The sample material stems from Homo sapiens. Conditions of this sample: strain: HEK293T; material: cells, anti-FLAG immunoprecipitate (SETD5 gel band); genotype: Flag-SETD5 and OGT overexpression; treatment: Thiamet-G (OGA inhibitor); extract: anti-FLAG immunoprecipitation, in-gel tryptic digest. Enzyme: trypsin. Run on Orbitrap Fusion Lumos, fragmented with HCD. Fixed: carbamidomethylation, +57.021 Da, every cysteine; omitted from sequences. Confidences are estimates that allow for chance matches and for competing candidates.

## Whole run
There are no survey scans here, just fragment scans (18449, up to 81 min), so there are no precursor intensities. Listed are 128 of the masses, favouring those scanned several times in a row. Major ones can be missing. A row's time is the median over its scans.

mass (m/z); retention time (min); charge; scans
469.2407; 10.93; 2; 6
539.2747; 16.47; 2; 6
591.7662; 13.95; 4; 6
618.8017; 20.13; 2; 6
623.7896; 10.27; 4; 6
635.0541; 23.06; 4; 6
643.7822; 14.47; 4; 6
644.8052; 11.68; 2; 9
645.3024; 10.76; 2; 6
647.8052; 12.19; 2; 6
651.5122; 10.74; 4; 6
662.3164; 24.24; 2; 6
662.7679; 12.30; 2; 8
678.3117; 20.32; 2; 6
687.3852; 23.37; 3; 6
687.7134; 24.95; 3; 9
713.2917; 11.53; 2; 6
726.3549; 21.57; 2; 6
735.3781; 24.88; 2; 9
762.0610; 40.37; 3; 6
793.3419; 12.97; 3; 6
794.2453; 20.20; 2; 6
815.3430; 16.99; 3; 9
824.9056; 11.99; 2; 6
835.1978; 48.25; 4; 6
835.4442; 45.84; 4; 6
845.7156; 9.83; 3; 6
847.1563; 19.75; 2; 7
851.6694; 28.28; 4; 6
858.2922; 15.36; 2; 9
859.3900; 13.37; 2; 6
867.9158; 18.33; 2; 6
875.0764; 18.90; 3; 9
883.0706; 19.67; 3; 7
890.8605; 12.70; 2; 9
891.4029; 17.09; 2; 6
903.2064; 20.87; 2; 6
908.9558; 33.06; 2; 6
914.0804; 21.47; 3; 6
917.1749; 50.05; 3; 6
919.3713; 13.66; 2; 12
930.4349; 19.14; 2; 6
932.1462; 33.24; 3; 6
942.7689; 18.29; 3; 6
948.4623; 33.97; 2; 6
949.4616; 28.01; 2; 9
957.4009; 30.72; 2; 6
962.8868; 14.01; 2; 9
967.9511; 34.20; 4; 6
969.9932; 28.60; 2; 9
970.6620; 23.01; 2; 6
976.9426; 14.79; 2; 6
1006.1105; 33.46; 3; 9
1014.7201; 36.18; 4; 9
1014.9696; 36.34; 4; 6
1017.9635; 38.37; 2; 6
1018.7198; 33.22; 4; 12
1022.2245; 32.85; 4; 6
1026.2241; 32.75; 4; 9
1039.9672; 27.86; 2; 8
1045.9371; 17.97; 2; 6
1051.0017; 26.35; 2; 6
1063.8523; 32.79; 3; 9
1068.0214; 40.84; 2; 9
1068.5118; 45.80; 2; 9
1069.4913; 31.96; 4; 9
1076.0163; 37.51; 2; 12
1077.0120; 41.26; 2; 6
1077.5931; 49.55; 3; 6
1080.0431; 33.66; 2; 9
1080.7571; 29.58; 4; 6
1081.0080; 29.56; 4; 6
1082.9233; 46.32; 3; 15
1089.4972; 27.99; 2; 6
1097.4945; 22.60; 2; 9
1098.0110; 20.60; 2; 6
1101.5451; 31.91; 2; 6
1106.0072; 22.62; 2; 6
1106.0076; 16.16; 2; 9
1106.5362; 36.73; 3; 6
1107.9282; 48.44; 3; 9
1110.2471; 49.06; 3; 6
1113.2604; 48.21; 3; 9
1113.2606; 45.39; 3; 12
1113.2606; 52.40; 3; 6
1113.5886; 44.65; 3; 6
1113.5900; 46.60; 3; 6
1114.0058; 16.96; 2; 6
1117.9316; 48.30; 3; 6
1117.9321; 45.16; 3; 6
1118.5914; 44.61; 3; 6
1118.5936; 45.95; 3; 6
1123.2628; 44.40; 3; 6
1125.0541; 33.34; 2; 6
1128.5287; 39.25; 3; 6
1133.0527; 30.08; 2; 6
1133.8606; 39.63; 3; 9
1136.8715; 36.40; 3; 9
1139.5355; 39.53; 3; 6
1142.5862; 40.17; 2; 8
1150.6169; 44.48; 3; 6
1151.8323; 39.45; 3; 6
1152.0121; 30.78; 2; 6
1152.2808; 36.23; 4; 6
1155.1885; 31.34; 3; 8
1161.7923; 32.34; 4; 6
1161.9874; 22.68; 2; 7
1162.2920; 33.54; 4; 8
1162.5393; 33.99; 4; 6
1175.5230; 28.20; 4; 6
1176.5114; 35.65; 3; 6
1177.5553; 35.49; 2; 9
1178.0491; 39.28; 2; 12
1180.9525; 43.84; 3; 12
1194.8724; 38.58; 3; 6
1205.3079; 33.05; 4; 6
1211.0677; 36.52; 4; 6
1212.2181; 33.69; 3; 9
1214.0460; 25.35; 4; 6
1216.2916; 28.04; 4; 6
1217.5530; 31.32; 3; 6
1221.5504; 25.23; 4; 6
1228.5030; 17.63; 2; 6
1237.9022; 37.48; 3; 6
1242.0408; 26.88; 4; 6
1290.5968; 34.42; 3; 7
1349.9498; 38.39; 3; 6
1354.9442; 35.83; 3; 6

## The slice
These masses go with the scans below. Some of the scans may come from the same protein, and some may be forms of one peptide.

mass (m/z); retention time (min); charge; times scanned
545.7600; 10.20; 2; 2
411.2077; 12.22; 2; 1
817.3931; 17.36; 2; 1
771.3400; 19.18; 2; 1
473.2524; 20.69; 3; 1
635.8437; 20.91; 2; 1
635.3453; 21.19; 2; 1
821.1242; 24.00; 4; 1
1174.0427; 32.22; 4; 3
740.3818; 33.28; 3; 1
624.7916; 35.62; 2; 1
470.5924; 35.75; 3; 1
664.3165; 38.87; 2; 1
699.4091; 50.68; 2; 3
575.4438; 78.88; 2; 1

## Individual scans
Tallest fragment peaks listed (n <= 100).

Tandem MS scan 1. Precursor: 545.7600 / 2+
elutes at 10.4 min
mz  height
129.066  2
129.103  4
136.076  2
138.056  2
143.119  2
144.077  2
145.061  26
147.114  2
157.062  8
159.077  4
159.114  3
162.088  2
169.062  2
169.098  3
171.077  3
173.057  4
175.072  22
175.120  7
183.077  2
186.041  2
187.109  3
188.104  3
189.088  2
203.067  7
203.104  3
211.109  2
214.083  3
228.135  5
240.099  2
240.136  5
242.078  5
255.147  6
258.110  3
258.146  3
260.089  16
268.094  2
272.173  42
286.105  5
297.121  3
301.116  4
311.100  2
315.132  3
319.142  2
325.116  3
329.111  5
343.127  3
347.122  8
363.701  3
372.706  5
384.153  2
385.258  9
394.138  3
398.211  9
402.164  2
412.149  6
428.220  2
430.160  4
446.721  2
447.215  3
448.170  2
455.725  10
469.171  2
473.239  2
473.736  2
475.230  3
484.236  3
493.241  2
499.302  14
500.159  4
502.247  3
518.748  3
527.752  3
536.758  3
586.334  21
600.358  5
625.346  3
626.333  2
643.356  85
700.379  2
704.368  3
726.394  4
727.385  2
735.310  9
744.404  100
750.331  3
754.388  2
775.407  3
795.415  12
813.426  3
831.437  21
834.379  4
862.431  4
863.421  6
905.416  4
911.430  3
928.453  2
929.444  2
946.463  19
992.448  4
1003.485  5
Interpretation: SGDSTPGAATAR
Conf.: 98%
Protein: Isoform 4 of Chordin (CHRD, Q9H2X0-4)
Fragment matches:
- internal GA, 129.07
- b2, 145.06
- internal ST-H2O, 171.08
- internal GD, 173.06
- internal DS-CO, 175.07
- y1, 175.12
- internal ST, 189.09
- internal DS, 203.07
- b3-H2O, 242.08
- b3, 260.09
- b4-H2O, 329.11
- b4, 347.12
- y8-H2O 2+, 363.70
- y8 2+, 372.71
- b5-H2O, 430.16
- b5, 448.17
- y10 2+, 473.74
- y11-H2O 2+, 493.24
- y11 2+, 502.25
- precursor-H2O 2+, 536.76
- y7-H2O, 625.35
- y7-NH3, 626.33
- y7, 643.36
- y8-H2O, 726.39
- y8, 744.40
- y9-H2O, 813.43
- y9, 831.44
- y10-H2O, 928.45
- y10-NH3, 929.44
- y10, 946.46
- y11, 1003.49

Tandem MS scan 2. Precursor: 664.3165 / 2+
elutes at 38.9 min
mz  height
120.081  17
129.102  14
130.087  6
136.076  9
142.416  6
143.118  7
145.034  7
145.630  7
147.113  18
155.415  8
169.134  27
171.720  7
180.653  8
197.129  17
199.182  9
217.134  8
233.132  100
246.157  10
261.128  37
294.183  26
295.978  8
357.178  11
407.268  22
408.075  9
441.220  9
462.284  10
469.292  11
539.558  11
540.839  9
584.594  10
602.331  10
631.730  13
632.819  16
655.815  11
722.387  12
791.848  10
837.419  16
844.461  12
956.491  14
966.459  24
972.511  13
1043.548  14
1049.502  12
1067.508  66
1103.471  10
Interpretation: M[+15.9949]LTEDWELFK
Conf.: 99%
Protein: Protein FAM193A (FAM193A, P78312)
Fragment matches:
- imm F, 120.08
- y1-H2O, 129.10
- y1-NH3, 130.09
- y1, 147.11
- b2-CH4SO, 197.13
- a2, 233.13
- b2, 261.13
- y2, 294.18
- y3, 407.27
- y5, 722.39
- y6, 837.42
- y7, 966.46
- y8-H2O, 1049.50
- y8, 1067.51

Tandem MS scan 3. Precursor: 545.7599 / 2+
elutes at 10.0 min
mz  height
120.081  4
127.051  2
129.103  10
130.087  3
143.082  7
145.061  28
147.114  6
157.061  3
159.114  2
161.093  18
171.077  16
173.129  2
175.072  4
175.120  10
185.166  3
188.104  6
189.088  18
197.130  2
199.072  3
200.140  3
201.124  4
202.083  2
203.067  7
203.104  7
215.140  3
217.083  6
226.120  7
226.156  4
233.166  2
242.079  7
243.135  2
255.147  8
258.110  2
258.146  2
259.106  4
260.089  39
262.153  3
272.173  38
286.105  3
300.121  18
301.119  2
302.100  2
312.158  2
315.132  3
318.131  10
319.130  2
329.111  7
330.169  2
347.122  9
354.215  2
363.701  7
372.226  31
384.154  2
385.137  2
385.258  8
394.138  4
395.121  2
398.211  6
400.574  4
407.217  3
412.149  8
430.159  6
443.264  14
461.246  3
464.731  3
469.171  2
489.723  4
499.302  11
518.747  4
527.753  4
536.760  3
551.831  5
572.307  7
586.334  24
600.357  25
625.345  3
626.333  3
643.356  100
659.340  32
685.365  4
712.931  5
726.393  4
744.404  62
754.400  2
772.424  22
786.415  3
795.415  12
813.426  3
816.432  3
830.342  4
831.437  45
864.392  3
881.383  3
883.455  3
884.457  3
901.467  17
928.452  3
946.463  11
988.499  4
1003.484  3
The same precursor as scan 1 and at about the same time. The peaks in common include scan 1's b3, b4, y1, y7, y8, y9, y10 and y11.
Interpretation: SGDSTPGAATAR
Conf.: 95%
Protein: Isoform 4 of Chordin (CHRD, Q9H2X0-4)
Fragment matches:
- b2-H2O, 127.05
- b2, 145.06
- y1, 175.12
- internal PGA, 226.12
- b3-H2O, 242.08
- b3, 260.09
- b4-H2O, 329.11
- b4, 347.12
- y8-H2O 2+, 363.70
- y9-H2O 2+, 407.22
- b5-H2O, 430.16
- y10-H2O 2+, 464.73
- precursor-H2O 2+, 536.76
- y7-H2O, 625.35
- y7-NH3, 626.33
- y7, 643.36
- y8-H2O, 726.39
- y8, 744.40
- y9-H2O, 813.43
- y9, 831.44
- y10-H2O, 928.45
- y10, 946.46
- y11, 1003.48

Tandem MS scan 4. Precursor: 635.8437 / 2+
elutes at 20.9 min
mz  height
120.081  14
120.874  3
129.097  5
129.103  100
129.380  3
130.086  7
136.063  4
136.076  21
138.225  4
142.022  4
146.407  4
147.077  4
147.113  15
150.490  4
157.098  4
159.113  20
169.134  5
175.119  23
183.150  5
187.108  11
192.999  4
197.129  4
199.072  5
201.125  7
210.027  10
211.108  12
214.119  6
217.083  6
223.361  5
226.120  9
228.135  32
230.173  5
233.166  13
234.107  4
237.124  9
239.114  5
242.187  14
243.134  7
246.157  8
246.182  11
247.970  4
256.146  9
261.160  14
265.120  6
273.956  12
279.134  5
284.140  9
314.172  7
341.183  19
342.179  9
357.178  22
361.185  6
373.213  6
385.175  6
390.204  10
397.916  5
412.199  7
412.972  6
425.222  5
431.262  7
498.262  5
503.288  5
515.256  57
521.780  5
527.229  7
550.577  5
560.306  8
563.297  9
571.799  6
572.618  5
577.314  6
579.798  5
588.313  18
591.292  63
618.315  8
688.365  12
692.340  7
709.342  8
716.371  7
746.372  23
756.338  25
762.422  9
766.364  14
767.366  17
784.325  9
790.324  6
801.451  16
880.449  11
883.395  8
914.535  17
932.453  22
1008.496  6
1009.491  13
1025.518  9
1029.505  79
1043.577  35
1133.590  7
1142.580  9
Interpretation: KLPWQDQEVK
Conf.: 99%
Protein: Regulator of nonsense transcripts 2 (UPF2, Q9HAU5)
Fragment matches:
- y1-H2O, 129.10
- y1-NH3, 130.09
- y1, 147.11
- b2, 242.19
- y2, 246.18
- internal QEV, 357.18
- internal PWQ, 412.20
- y4, 503.29
- y8 2+, 515.26
- internal PWQD, 527.23
- y9 2+, 571.80
- y5, 618.32
- y6, 746.37
- internal PWQDQE, 784.33
- y7, 932.45
- b8, 1025.52
- y8, 1029.51
- y9, 1142.58

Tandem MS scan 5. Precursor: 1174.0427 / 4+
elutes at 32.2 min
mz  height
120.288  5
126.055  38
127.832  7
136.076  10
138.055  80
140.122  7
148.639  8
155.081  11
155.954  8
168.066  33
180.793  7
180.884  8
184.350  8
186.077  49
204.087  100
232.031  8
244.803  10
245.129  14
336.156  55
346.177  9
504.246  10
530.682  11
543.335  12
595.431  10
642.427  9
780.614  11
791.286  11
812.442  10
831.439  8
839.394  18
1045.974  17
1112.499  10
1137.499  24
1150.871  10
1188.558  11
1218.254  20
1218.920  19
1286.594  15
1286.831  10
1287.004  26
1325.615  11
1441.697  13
Interpretation: not identified

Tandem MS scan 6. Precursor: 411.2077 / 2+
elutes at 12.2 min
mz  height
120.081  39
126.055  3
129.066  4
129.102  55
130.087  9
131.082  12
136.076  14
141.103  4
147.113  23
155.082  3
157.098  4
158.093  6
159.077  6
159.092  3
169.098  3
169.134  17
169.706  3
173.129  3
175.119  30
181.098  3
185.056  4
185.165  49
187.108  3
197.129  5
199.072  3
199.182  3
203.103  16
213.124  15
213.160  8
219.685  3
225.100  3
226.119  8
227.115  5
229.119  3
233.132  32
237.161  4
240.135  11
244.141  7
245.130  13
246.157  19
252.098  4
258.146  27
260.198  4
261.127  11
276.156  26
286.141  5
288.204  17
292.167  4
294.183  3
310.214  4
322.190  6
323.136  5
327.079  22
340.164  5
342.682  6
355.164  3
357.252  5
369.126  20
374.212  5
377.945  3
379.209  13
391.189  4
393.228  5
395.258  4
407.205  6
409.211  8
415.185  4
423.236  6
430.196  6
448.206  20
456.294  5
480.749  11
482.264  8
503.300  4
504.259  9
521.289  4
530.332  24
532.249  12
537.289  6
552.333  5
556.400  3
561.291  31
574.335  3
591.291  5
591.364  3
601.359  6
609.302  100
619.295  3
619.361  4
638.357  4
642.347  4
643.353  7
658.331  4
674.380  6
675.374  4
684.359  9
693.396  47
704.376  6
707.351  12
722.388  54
Interpretation: M[+15.9949]LLGDEK
Conf.: 99%
Protein: E3 ubiquitin-protein ligase listerin (LTN1, O94822)
Fragment matches:
- y1-H2O, 129.10
- y1-NH3, 130.09
- y1, 147.11
- b2-CH4SO, 197.13
- a2, 233.13
- y2-H2O, 258.15
- b2, 261.13
- y2, 276.16
- b3-CH4SO, 310.21
- b3, 374.21
- precursor-CH4SO 2+, 379.21
- y4-H2O, 430.20
- y4, 448.21
- b5-CH4SO, 482.26
- y5, 561.29
- y6, 674.38

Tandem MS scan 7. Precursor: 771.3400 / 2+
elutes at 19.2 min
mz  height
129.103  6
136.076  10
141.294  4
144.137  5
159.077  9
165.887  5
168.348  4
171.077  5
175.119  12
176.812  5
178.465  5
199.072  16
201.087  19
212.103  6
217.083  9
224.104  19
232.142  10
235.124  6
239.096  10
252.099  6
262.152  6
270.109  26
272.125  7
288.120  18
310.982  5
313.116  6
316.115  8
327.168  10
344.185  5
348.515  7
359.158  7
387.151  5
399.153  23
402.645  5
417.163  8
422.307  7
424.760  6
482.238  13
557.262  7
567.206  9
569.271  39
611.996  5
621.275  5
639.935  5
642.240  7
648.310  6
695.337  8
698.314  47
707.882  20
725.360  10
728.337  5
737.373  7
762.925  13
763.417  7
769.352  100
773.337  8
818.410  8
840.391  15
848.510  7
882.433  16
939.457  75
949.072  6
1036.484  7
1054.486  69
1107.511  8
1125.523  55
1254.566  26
Interpretation: ESAEADGLAESSYGR
Conf.: 99%
Protein: Microtubule cross-linking factor 2 (MTCL2, O94964)
Fragment matches:
- imm Y, 136.08
- internal SA, 159.08
- y1, 175.12
- b2-H2O, 199.07
- internal AE, 201.09
- b2, 217.08
- y2, 232.14
- b3-H2O, 270.11
- internal AEA, 272.13
- b3, 288.12
- internal EAD, 316.12
- internal SAEA, 359.16
- internal AEAD, 387.15
- b4-H2O, 399.15
- b4, 417.16
- y4, 482.24
- y5, 569.27
- b7-H2O, 642.24
- y6, 698.31
- y7, 769.35
- b8, 773.34
- y8, 882.43
- y9, 939.46
- y10-H2O, 1036.48
- y10, 1054.49
- y11-H2O, 1107.51
- y11, 1125.52
- y12, 1254.57

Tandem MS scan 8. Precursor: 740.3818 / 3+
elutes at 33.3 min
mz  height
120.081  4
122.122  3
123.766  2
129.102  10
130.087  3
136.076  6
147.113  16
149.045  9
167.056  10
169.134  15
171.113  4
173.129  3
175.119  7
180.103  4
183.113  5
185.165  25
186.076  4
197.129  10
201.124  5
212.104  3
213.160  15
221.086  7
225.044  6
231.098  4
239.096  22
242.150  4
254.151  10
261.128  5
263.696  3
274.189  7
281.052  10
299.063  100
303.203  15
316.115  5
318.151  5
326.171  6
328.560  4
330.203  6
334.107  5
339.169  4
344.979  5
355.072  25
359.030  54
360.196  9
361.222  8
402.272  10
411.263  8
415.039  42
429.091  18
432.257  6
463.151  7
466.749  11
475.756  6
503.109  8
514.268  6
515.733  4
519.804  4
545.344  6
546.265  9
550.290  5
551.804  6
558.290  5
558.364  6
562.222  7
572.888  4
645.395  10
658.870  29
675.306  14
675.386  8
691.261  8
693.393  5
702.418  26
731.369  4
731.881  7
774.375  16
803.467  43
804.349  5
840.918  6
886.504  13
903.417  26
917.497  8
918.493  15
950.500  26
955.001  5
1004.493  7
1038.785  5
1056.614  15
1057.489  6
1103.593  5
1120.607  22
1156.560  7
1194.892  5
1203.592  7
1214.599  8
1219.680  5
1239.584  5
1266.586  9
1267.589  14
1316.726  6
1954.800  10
Interpretation: VIM[+15.9949]GEEVEPVGLM[+15.9949]TGSGVVGVK
Conf.: 99%
Protein: Multifunctional protein CAD (CAD, P27708)
Fragment matches:
- y1-H2O, 129.10
- y1-NH3, 130.09
- y1, 147.11
- a2, 185.17
- b2, 213.16
- internal PVG, 254.15
- y3, 303.20
- internal GEE, 316.12
- internal IM[+15.9949]G, 318.15
- internal VEP, 326.17
- internal M[+15.9949]GE, 334.11
- b3, 360.20
- y4, 402.27
- internal M[+15.9949]GEE, 463.15
- y10-H2O 2+, 466.75
- y10 2+, 475.76
- internal PVGLM[+15.9949], 514.27
- b5, 546.27
- y12-H2O 2+, 551.80
- y6, 558.36
- y7, 645.40
- y14 2+, 658.87
- b6, 675.31
- y8, 702.42
- b7, 774.38
- y9, 803.47
- y10-CH4SO, 886.50
- b8, 903.42
- y10, 950.50
- y12-CH4SO, 1056.61
- y12-NH3, 1103.59
- y12, 1120.61
- b11, 1156.56
- y13, 1219.68
- y14, 1316.73

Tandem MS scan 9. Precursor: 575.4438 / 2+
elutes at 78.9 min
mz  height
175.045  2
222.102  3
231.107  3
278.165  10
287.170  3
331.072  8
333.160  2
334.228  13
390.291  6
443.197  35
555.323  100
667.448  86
Interpretation: none found

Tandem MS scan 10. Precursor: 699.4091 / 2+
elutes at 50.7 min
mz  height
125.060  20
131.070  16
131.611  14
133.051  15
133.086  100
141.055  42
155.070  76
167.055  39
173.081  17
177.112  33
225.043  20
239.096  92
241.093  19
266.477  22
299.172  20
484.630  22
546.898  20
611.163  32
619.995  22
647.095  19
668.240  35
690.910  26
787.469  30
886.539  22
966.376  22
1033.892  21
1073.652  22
Interpretation: QGLVNVALDILSR
Conf.: 70%
Protein: Transformation/transcription domain-associated protein (TRRAP, Q9Y4A5), if the peptide is right
Fragment matches:
- b3, 299.17
- y7, 787.47
- y8, 886.54

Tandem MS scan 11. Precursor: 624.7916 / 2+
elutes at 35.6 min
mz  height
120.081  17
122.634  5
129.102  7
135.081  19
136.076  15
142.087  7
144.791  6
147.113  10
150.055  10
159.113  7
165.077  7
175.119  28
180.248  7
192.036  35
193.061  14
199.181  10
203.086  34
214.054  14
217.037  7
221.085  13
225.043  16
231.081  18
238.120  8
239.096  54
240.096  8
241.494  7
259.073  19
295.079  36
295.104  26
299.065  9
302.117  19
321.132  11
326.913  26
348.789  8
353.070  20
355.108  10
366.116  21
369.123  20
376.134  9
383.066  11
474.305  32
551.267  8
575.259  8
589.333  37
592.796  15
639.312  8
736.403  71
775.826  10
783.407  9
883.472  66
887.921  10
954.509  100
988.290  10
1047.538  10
Interpretation: M[+15.9949]M[+15.9949]AFFDSLVR
Conf.: 99%
Protein: DDB1- and CUL4-associated factor 5 (DCAF5, Q96JK2)
Fragment matches:
- imm F, 120.08
- y1, 175.12
- b2-CH4SO, 231.08
- b2, 295.08
- b3-CH4SO, 302.12
- b3, 366.12
- y4, 474.31
- y5, 589.33
- precursor-CH4SO 2+, 592.80
- y6, 736.40
- y7, 883.47
- y8, 954.51

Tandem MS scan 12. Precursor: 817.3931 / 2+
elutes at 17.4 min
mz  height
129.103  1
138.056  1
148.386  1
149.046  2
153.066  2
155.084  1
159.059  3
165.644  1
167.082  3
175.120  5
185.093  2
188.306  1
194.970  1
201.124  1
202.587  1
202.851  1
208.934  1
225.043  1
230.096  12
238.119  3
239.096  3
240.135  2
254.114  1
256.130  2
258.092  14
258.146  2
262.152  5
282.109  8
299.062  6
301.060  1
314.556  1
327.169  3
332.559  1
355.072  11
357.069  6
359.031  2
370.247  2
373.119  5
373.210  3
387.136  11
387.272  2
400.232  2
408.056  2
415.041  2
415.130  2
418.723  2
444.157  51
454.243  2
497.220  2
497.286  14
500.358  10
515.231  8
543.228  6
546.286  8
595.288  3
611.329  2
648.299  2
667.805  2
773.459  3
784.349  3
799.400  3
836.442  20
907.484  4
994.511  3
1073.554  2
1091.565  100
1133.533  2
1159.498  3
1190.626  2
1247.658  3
Interpretation: unassigned

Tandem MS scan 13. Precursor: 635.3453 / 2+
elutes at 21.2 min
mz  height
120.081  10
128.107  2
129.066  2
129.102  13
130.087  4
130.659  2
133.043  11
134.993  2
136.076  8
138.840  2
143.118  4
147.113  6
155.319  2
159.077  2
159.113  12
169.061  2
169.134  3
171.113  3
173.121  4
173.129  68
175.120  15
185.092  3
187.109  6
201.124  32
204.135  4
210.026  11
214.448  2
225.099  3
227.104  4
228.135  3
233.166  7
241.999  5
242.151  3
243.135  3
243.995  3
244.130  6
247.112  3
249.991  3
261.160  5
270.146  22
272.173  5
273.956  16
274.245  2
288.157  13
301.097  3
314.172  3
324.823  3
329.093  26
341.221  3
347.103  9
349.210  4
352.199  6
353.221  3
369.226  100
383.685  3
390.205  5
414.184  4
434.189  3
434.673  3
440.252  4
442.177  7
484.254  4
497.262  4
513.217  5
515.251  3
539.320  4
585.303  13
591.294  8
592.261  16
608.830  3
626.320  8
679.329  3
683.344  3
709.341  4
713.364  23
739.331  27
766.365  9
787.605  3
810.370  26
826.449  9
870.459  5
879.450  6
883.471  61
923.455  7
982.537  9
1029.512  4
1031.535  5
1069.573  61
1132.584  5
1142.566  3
Interpretation: TVSVGLQTDPPR
Conf.: 99%
Protein: Microtubule cross-linking factor 2 (MTCL2, O94964)
Fragment matches:
- internal GL-CO, 143.12
- internal VS-CO, 159.11
- internal GL, 171.11
- a2, 173.13
- y1, 175.12
- internal VS, 187.11
- b2, 201.12
- internal LQ, 242.15
- internal SVG, 244.13
- b3-H2O, 270.15
- y2, 272.17
- b3, 288.16
- y3-NH3, 352.20
- y3, 369.23
- y4, 484.25
- b6-H2O, 539.32
- y5, 585.30
- y6, 713.36
- y7, 826.45
- y8, 883.47
- y9, 982.54
- y10, 1069.57

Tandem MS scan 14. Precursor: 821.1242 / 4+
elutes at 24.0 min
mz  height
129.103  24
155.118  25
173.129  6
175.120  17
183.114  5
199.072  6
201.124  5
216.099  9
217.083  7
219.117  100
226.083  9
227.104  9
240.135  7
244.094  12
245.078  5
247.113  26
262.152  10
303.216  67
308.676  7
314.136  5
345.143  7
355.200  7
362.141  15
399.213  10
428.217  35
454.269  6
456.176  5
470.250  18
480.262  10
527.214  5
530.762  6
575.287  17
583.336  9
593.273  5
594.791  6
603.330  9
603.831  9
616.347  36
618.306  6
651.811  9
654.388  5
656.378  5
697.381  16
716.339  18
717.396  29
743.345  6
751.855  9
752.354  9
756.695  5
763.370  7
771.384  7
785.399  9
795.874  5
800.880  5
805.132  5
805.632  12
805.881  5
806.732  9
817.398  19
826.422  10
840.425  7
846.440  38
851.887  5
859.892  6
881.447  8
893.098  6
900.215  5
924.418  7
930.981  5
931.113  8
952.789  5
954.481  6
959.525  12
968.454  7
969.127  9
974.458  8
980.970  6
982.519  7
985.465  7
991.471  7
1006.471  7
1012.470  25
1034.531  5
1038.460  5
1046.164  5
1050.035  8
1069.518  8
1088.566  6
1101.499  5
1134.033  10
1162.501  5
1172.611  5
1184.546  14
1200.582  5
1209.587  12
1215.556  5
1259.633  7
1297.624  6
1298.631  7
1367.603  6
Interpretation: M[+15.9949]VDENCVGFDHTVKPVSDM[+15.9949]ELETPTDKR
Conf.: 99%
Protein: Multifunctional protein CAD (CAD, P27708)
Fragment matches:
- internal TV-CO, 173.13
- y1, 175.12
- b2-CH4SO, 183.11
- internal TD-H2O, 199.07
- internal TV, 201.12
- internal EN-CO, 216.10
- internal TD, 217.08
- a2, 219.12
- internal EN-H2O, 226.08
- internal EN, 244.09
- internal DE, 245.08
- b2, 247.11
- y2, 303.22
- y5 2+, 308.68
- internal PTD, 314.14
- b3, 362.14
- y8 2+, 480.26
- y5, 616.35
- y10 2+, 618.31
- y6, 717.40
- y14-CH4SO 2+, 785.40
- precursor-CH4SO 4+, 805.13
- y21 3+, 806.73
- y14 2+, 817.40
- y7, 846.44
- y15 2+, 881.45
- y23 3+, 893.10
- y16 2+, 930.98
- y24 3+, 931.11
- y8, 959.53
- y26 3+, 1012.47
- y18 2+, 1050.04
- y9, 1088.57
- y21-H2O 2+, 1200.58
- y21 2+, 1209.59

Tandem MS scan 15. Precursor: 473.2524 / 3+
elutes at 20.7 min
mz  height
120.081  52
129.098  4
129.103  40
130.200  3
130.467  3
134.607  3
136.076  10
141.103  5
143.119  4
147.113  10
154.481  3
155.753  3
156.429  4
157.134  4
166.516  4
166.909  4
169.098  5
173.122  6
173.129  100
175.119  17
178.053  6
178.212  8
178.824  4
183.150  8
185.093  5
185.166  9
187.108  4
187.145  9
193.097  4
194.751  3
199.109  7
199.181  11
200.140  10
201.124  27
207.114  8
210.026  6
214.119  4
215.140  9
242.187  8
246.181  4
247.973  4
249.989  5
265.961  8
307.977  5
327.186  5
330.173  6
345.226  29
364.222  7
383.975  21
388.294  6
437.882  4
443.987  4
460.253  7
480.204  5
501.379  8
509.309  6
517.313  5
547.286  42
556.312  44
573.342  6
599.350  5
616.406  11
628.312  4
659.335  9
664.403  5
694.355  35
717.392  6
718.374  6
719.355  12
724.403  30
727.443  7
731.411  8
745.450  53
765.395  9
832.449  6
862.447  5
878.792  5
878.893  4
Interpretation: KAIQDPAFSDGIR
Conf.: 99%
Protein: E3 ubiquitin-protein ligase HUWE1 (HUWE1, Q7Z6Z7)
Fragment matches:
- imm F, 120.08
- y1, 175.12
- b2, 200.14
- b6 2+, 327.19
- y3, 345.23
- y4, 460.25
- y5, 547.29
- b5, 556.31
- y6, 694.36
- b7, 724.40
- y7, 765.40
- y8, 862.45

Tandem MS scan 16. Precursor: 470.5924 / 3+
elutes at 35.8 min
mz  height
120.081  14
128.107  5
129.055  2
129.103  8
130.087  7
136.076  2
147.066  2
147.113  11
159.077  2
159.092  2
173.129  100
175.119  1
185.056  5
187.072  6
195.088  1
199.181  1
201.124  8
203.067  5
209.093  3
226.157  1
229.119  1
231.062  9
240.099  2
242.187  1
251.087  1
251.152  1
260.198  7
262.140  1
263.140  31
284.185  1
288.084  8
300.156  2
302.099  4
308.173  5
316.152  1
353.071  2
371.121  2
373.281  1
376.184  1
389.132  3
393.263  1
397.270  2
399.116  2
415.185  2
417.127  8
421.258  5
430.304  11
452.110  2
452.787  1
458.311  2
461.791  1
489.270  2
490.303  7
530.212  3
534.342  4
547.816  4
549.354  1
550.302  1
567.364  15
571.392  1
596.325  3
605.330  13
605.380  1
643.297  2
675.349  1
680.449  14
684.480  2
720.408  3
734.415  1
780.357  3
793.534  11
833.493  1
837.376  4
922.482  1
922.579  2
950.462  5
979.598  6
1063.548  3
Interpretation: SIDDGELLHGILK
Conf.: 99%
Protein: E3 ubiquitin-protein ligase listerin (LTN1, O94822)
Fragment matches:
- y1-H2O, 129.10
- y1-NH3, 130.09
- y1, 147.11
- internal GE-CO, 159.08
- a2, 173.13
- internal GE, 187.07
- internal HG, 195.09
- b2, 201.12
- internal DD-CO, 203.07
- internal ID, 229.12
- internal DD, 231.06
- y2-H2O, 242.19
- internal LH, 251.15
- y2, 260.20
- y5 2+, 284.19
- internal DDG, 288.08
- internal GEL, 300.16
- internal DGE, 302.10
- internal LHG, 308.17
- b3, 316.15
- y3, 373.28
- y7 2+, 397.27
- internal DGEL, 415.19
- internal DDGE, 417.13
- internal LLHG, 421.26
- y4, 430.30
- y8-H2O 2+, 452.79
- y8 2+, 461.79
- y9 2+, 490.30
- y10 2+, 547.82
- y5, 567.36
- y11-H2O 2+, 596.33
- y11 2+, 605.33
- y6, 680.45
- y7, 793.53
- y8, 922.58
- y9, 979.60

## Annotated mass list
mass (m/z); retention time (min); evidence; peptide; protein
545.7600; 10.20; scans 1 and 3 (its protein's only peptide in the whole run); SGDSTPGAATAR; CHRD (rests on one peptide)
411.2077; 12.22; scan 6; M[+15.9949]LLGDEK; LTN1
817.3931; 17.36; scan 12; unknown; -
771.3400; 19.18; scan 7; ESAEADGLAESSYGR; MTCL2
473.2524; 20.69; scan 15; KAIQDPAFSDGIR; HUWE1
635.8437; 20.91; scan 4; KLPWQDQEVK; UPF2
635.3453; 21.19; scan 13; TVSVGLQTDPPR; MTCL2
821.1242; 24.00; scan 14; M[+15.9949]VDENCVGFDHTVKPVSDM[+15.9949]ELETPTDKR; CAD
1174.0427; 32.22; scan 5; unknown; -
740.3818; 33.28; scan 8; VIM[+15.9949]GEEVEPVGLM[+15.9949]TGSGVVGVK; CAD
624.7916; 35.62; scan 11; M[+15.9949]M[+15.9949]AFFDSLVR; DCAF5
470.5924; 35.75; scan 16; SIDDGELLHGILK; LTN1
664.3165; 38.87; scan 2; M[+15.9949]LTEDWELFK; FAM193A
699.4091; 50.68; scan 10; QGLVNVALDILSR (uncertain); TRRAP, if the peptide is right
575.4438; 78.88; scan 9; unknown; -

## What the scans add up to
- Scans 6 and 16: 2 peptides of E3 ubiquitin-protein ligase listerin (LTN1, O94822). These scans cover residues 632-638 and 1179-1191 of its 1766 residues.
- Scans 7 and 13: 2 peptides of Microtubule cross-linking factor 2 (MTCL2, O94964). These scans cover residues 1289-1303 and 1385-1396 of its 1661 residues.
- Scans 8 and 14: 2 peptides of Multifunctional protein CAD (CAD, P27708). These scans cover residues 782-809 and 1241-1262 of its 2225 residues.